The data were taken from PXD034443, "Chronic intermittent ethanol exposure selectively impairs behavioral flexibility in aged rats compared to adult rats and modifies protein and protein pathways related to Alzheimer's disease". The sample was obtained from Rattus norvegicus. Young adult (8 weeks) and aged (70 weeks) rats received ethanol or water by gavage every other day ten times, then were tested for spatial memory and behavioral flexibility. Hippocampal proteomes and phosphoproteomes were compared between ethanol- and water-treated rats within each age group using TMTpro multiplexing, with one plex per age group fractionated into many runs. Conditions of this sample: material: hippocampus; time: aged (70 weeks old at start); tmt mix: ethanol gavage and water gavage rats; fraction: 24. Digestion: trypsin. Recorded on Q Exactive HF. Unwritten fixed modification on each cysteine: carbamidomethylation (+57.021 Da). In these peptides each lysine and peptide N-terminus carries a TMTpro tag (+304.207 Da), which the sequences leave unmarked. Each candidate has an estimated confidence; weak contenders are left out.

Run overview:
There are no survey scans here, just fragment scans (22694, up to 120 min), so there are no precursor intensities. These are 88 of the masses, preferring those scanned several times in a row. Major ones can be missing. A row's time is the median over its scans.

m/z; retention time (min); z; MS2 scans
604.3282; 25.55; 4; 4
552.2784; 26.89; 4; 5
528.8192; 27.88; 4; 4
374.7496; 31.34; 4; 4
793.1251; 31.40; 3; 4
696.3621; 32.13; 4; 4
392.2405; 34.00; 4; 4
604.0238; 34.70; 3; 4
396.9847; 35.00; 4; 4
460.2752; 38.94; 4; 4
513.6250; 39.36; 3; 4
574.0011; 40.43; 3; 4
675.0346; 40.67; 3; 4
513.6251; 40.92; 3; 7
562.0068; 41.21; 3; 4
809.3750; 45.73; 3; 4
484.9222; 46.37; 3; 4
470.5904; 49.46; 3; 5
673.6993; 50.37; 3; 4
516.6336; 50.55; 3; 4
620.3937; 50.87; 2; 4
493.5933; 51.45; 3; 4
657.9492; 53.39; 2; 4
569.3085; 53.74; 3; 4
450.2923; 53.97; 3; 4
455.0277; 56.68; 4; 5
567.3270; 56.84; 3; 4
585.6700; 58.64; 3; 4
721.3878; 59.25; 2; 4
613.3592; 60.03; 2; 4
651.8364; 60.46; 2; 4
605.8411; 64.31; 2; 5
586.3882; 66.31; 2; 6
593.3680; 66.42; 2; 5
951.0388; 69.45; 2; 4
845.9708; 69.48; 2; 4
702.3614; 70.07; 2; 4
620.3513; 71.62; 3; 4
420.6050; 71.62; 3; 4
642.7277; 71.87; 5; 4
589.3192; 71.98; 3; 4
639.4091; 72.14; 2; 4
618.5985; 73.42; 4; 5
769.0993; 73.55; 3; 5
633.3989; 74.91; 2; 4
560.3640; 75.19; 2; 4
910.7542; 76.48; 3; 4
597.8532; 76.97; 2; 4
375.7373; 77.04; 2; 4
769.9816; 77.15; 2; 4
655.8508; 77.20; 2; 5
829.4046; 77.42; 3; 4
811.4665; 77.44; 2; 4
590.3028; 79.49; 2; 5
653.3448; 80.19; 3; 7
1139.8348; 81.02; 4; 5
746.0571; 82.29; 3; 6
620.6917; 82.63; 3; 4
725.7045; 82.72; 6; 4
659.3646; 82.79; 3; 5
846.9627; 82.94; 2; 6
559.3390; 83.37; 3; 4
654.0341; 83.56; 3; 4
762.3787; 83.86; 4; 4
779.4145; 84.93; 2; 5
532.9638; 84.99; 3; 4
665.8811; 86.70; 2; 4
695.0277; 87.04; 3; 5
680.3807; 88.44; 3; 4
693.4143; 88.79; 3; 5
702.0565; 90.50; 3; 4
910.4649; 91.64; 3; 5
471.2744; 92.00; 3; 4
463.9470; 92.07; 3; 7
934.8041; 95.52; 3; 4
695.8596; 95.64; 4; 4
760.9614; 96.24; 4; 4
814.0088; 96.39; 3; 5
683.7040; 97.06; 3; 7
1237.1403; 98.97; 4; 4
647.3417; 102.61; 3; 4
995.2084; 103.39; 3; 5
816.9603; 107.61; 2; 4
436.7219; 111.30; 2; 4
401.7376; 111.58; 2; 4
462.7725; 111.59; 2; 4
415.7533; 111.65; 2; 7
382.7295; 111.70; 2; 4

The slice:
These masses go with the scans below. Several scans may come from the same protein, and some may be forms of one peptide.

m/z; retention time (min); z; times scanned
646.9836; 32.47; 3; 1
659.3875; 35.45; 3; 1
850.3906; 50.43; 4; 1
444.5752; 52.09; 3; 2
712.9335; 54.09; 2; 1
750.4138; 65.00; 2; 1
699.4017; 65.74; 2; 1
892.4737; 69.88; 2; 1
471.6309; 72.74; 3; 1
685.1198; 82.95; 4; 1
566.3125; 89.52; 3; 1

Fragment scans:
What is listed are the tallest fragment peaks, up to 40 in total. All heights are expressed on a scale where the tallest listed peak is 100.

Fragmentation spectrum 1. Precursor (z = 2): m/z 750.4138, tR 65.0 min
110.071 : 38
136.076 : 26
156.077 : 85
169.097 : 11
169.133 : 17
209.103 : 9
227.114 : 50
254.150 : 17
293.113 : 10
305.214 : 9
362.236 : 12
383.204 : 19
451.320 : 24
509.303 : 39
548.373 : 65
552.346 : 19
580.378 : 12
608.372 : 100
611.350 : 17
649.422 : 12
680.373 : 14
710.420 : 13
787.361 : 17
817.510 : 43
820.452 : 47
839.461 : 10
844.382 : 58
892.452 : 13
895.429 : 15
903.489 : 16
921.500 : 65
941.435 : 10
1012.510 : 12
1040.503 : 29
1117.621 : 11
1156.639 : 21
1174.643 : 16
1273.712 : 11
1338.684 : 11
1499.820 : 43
Fragment annotation: 156.077 -> y1 | 227.114 -> y2 | 383.204 -> y4 | 680.373 -> y7 | 892.452 -> y9 | 362.236 -> b1 | 509.303 -> b2 | 608.372 -> b3 | 820.452 -> b5 | 921.500 -> b6 | 1117.621 -> b8 | 1174.643 -> b9 | 1273.712 -> b10 | 209.103 -> y2-H2O | 903.489 -> b6-H2O | 1156.639 -> b9-H2O | 580.378 -> a3 | 1499.820 -> prec | 254.150 -> internal-PVG | 110.071 -> Imm-H | 305.214 -> intact tag
Candidates, best first:
  GFVPDTPVGVAH (prob. 99%)
Source protein: IQ motif and SEC7 domain-containing protein 1 (Iqsec1, A0A0G2JUG7)

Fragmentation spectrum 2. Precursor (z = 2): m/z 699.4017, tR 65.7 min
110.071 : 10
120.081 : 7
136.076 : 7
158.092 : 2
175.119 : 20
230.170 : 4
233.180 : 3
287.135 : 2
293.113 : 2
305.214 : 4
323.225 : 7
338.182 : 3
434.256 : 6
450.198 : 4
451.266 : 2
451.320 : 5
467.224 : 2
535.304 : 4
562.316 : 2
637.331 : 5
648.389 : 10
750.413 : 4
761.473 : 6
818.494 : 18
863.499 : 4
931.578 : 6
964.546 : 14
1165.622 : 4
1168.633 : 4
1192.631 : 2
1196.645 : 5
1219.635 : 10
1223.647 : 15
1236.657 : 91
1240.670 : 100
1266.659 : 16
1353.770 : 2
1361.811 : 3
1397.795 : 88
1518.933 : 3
Fragment annotation: 175.119 -> y1 | 467.224 -> y3 | 637.331 -> y5 | 750.413 -> y6 | 863.499 -> y7 | 964.546 -> y8 | 434.256 -> b1 | 535.304 -> b2 | 648.389 -> b3 | 761.473 -> b4 | 818.494 -> b5 | 931.578 -> b6 | 158.092 -> y1-NH3 | 287.135 -> y2-NH3 | 450.198 -> y3-NH3 | 1397.795 -> prec | 136.076 -> Imm-Y | 305.214 -> intact tag
Candidates, best first:
  ETLIGIYER (prob. 99%)
Source protein: IQ motif and SEC7 domain-containing protein 1 (Iqsec1, A0A0G2JUG7)

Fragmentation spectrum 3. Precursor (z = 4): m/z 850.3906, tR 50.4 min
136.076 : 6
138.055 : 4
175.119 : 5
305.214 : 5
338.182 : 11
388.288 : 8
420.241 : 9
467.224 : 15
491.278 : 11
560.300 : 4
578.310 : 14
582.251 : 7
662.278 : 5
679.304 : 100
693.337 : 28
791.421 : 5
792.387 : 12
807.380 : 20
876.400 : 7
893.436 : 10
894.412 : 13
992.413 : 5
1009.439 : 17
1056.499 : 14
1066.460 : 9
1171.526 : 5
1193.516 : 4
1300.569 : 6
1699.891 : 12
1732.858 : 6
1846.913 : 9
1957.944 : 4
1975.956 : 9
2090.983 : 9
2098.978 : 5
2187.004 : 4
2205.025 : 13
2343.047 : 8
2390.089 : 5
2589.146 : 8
Fragment annotation: 175.119 -> y1 | 338.182 -> y2 | 467.224 -> y3 | 582.251 -> y4 | 679.304 -> y5 | 792.387 -> y6 | 893.436 -> y7 | 1056.499 -> y8 | 1171.526 -> y9 | 1300.569 -> y10 | 1732.858 -> y11 | 1846.913 -> y12 | 1975.956 -> y13 | 2090.983 -> y14 | 2205.025 -> y15 | 2390.089 -> y17 | 420.241 -> b1 | 491.278 -> b2 | 578.310 -> b3 | 693.337 -> b4 | 807.380 -> b5 | 894.412 -> b6 | 1009.439 -> b7 | 1066.460 -> b8 | 2098.978 -> b14 | 2343.047 -> b16 | 662.278 -> y5-NH3 | 1957.944 -> y13-H2O | 2187.004 -> y15-H2O | 560.300 -> b3-H2O | 876.400 -> b6-H2O | 992.413 -> b7-NH3 | 2589.146 -> b18-H2O | 791.421 -> internal-DENK | 136.076 -> Imm-Y | 305.214 -> intact tag
Candidates, best first:
  DASDNSDGQNDENKEDYTIPDEYR (prob. 99%)
Source protein: Matrin 3 (Matr3, A0ABK0LRD8)

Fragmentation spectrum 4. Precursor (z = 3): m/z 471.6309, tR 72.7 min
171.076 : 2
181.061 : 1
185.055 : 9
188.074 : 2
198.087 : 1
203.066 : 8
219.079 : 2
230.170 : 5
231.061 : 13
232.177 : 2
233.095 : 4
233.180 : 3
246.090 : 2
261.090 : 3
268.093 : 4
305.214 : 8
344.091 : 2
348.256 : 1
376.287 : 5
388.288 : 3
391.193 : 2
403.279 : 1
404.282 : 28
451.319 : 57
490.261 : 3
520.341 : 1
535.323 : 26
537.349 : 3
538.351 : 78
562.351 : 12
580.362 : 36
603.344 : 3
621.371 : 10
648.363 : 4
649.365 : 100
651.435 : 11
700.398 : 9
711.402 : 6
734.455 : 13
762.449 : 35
Fragment annotation: 451.319 -> y1 | 538.351 -> y2 | 651.435 -> y3 | 404.282 -> b1 | 535.323 -> b2 | 649.365 -> b3 | 762.449 -> b4 | 520.341 -> y2-H2O | 376.287 -> a1 | 621.371 -> a3 | 734.455 -> a4 | 246.090 -> internal-MN | 305.214 -> intact tag
Candidates, best first:
  VMNLISK (prob. 99%)
Source protein: Hsc70-interacting protein (St13, P50503)

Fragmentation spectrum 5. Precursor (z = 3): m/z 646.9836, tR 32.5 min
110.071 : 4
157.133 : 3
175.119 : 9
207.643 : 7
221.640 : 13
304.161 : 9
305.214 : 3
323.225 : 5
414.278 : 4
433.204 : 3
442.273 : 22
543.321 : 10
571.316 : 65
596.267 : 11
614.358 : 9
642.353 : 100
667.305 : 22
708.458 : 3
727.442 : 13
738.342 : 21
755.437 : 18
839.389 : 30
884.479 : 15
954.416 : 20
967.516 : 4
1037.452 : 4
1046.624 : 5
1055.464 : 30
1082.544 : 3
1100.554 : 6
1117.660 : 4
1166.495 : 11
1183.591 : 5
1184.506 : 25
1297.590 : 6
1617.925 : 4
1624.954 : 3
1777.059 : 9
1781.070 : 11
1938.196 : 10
Fragment annotation: 175.119 -> y1 | 304.161 -> y2 | 433.204 -> y3 | 596.267 -> y4 | 667.305 -> y5 | 738.342 -> y6 | 839.389 -> y7 | 954.416 -> y8 | 1055.464 -> y9 | 1184.506 -> y10 | 1297.590 -> y11 | 442.273 -> b1 | 221.640 -> b1++ | 571.316 -> b2 | 642.353 -> b3 | 755.437 -> b4 | 884.479 -> b5 | 1100.554 -> b7 | 1037.452 -> y9-H2O | 1166.495 -> y10-H2O | 967.516 -> b6-H2O | 1082.544 -> b7-H2O | 1183.591 -> b8-H2O | 414.278 -> a1 | 543.321 -> a2 | 614.358 -> a3 | 727.442 -> a4 | 110.071 -> Imm-H | 305.214 -> intact tag
Candidates, best first:
  HEAIETDTAAYEER (prob. 99%)
Source protein: Spectrin beta chain (LOC314251, A6HCB4)

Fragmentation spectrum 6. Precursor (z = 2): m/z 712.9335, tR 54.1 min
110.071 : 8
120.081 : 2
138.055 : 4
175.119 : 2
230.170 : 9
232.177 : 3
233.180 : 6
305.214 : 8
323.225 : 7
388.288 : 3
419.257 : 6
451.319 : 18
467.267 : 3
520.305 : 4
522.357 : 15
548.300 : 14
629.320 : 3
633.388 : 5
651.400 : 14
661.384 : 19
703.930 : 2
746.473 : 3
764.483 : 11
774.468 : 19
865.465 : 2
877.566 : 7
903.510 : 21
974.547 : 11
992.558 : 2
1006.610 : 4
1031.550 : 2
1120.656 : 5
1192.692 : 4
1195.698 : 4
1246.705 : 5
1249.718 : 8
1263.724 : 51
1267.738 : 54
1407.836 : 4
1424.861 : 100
Fragment annotation: 451.319 -> y1 | 522.357 -> y2 | 651.400 -> y3 | 764.483 -> y4 | 877.566 -> y5 | 1006.610 -> y6 | 419.257 -> b1 | 548.300 -> b2 | 661.384 -> b3 | 774.468 -> b4 | 903.510 -> b5 | 974.547 -> b6 | 746.473 -> y4-H2O | 520.305 -> a2 | 633.388 -> a3 | 703.930 -> prec-H2O++ | 1424.861 -> prec | 305.214 -> intact tag
Candidates, best first:
  NELLEAK (prob. 99%)
Source protein: Synaptotagmin-like protein 5 (Sytl5, Q812E4)

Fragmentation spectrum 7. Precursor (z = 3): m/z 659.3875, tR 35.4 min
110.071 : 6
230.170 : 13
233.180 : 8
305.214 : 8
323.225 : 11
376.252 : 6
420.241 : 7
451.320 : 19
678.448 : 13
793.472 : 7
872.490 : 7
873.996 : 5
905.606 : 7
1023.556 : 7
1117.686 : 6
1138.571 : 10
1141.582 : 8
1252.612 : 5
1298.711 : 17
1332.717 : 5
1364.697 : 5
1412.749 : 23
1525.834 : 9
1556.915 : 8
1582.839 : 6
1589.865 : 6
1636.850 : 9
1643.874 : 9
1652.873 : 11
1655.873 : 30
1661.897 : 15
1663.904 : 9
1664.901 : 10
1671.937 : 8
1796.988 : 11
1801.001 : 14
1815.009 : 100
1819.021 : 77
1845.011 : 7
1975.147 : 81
Fragment annotation: 451.320 -> y1 | 678.448 -> y3 | 793.472 -> y4 | 1023.556 -> y6 | 1556.915 -> y8 | 420.241 -> b1 | 1298.711 -> b6 | 1412.749 -> b7 | 1525.834 -> b8 | 305.214 -> intact tag
Candidates, best first:
  DKTTEDNIK (prob. 99%)
Source protein: Hsc70-interacting protein (St13, P50503)

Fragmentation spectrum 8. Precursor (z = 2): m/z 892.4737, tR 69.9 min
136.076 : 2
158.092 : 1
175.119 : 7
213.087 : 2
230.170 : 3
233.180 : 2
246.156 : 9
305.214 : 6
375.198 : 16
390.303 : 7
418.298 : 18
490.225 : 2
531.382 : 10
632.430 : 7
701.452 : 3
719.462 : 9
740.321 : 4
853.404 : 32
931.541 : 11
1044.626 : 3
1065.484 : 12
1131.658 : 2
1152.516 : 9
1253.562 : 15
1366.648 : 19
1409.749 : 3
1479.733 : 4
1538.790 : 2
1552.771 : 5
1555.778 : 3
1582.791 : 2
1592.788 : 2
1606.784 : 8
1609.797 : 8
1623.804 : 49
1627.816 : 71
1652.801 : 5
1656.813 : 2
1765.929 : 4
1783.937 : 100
Fragment annotation: 175.119 -> y1 | 246.156 -> y2 | 375.198 -> y3 | 490.225 -> y4 | 740.321 -> y6 | 853.404 -> y7 | 1065.484 -> y9 | 1152.516 -> y10 | 1253.562 -> y11 | 1366.648 -> y12 | 418.298 -> b1 | 531.382 -> b2 | 632.430 -> b3 | 719.462 -> b4 | 931.541 -> b6 | 1044.626 -> b7 | 1131.658 -> b8 | 1409.749 -> b10 | 1538.790 -> b11 | 158.092 -> y1-NH3 | 701.452 -> b4-H2O | 390.303 -> a1 | 1783.937 -> prec | 213.087 -> internal-PD | 136.076 -> Imm-Y | 305.214 -> intact tag
Candidates, best first:
  LLTSPDISYDEAR (prob. 99%)
Source protein: Spectrin beta chain (LOC314251, A6HCB4)

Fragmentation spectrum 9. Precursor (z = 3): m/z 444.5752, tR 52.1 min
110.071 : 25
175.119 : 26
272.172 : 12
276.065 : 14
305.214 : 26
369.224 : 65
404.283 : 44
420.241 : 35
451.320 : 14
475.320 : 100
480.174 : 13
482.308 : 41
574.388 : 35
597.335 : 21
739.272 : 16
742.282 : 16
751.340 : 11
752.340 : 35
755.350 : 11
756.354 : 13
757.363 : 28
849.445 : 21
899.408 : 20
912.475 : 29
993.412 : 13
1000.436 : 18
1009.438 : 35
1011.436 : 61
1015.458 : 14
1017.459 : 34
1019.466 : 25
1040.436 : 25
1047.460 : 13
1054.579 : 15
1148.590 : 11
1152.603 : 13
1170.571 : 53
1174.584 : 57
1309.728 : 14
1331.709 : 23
Fragment annotation: no assignments
Candidates, best first: no peptide assigned

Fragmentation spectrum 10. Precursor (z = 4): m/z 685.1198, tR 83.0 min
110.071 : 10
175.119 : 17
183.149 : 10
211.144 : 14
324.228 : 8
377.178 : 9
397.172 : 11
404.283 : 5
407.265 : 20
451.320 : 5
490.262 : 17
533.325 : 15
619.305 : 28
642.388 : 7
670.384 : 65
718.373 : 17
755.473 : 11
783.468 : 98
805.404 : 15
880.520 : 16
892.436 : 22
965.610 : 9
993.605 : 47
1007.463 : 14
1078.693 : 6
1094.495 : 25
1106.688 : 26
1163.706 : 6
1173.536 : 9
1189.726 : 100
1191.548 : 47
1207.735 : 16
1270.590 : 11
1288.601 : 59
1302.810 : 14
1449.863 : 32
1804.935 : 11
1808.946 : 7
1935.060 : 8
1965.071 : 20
Fragment annotation: 175.119 -> y1 | 377.178 -> y3 | 490.262 -> y4 | 619.305 -> y5 | 718.373 -> y6 | 805.404 -> y7 | 892.436 -> y8 | 1007.463 -> y9 | 1094.495 -> y10 | 1191.548 -> y11 | 1288.601 -> y12 | 404.283 -> b1 | 533.325 -> b2 | 670.384 -> b3 | 783.468 -> b4 | 880.520 -> b5 | 993.605 -> b6 | 1106.688 -> b7 | 1207.735 -> b8 | 1449.863 -> b10 | 1173.536 -> y11-H2O | 1270.590 -> y12-H2O | 1189.726 -> b8-H2O | 1302.810 -> b9-H2O | 642.388 -> a3 | 755.473 -> a4 | 965.610 -> a6 | 1078.693 -> a7 | 183.149 -> internal-LP-CO | 211.144 -> internal-LP | 324.228 -> internal-LPL | 397.172 -> internal-PPSD | 110.071 -> Imm-H
Candidates, best first:
  VEHLPLLTIEPPSDSSVELSDR (prob. 99%)
Source protein: IQ motif and SEC7 domain-containing protein 1 (Iqsec1, A0A0G2JUG7)

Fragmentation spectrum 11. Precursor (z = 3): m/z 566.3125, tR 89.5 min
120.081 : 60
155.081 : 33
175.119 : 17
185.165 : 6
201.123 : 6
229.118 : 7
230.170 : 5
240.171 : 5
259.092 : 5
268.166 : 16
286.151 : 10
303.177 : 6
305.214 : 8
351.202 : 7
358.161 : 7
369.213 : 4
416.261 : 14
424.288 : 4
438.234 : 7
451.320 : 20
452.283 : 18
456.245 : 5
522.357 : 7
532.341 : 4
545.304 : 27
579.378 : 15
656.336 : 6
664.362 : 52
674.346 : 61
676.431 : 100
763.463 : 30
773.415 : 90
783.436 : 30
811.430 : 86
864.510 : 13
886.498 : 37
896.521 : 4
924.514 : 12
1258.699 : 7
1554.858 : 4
Fragment annotation: 175.119 -> y1 | 303.177 -> y2 | 416.261 -> y3 | 545.304 -> y4 | 674.346 -> y5 | 773.415 -> y6 | 886.498 -> y7 | 452.283 -> b1 | 664.362 -> b3 | 811.430 -> b4 | 924.514 -> b5 | 286.151 -> y2-NH3 | 656.336 -> y5-H2O | 424.288 -> a1 | 783.436 -> a4 | 896.521 -> a5 | 201.123 -> internal-VE-CO | 229.118 -> internal-VE | 259.092 -> internal-EE | 358.161 -> internal-VEE | 120.081 -> Imm-F | 305.214 -> intact tag
Candidates, best first:
  FDPFIVEEIQR (prob. 99%)
Source protein: Sorting nexin 14 (Snx14, A0A8I6AT69)

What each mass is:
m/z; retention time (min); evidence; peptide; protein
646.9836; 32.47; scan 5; HEAIETDTAAYEER; Spectrin beta chain (A6HCB4)
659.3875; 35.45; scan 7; DKTTEDNIK; St13
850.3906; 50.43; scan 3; DASDNSDGQNDENKEDYTIPDEYR; Matr3
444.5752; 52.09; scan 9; no label; -
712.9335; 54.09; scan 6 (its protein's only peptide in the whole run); NELLEAK; Sytl5 (rests on one peptide)
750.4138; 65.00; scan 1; GFVPDTPVGVAH; Iqsec1
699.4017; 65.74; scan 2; ETLIGIYER; Iqsec1
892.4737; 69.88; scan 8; LLTSPDISYDEAR; Spectrin beta chain (A6HCB4)
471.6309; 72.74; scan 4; VMNLISK; St13
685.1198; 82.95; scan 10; VEHLPLLTIEPPSDSSVELSDR; Iqsec1
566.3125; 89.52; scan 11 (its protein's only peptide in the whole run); FDPFIVEEIQR; Snx14 (rests on one peptide)

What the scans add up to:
- Scans 1, 2 and 10: 3 peptides of IQ motif and SEC7 domain-containing protein 1 (Iqsec1, A0A0G2JUG7). These scans cover residues 373-394, 549-560 and 697-705 of its 962 residues.
- Scans 4 and 7: 2 peptides of Hsc70-interacting protein (St13, P50503). These scans cover residues 61-69 and 353-359 of its 368 residues.
- Scans 5 and 8: 2 peptides of Spectrin beta chain (LOC314251, A6HCB4). These scans cover residues 464-477 and 1294-1306 of its 2347 residues.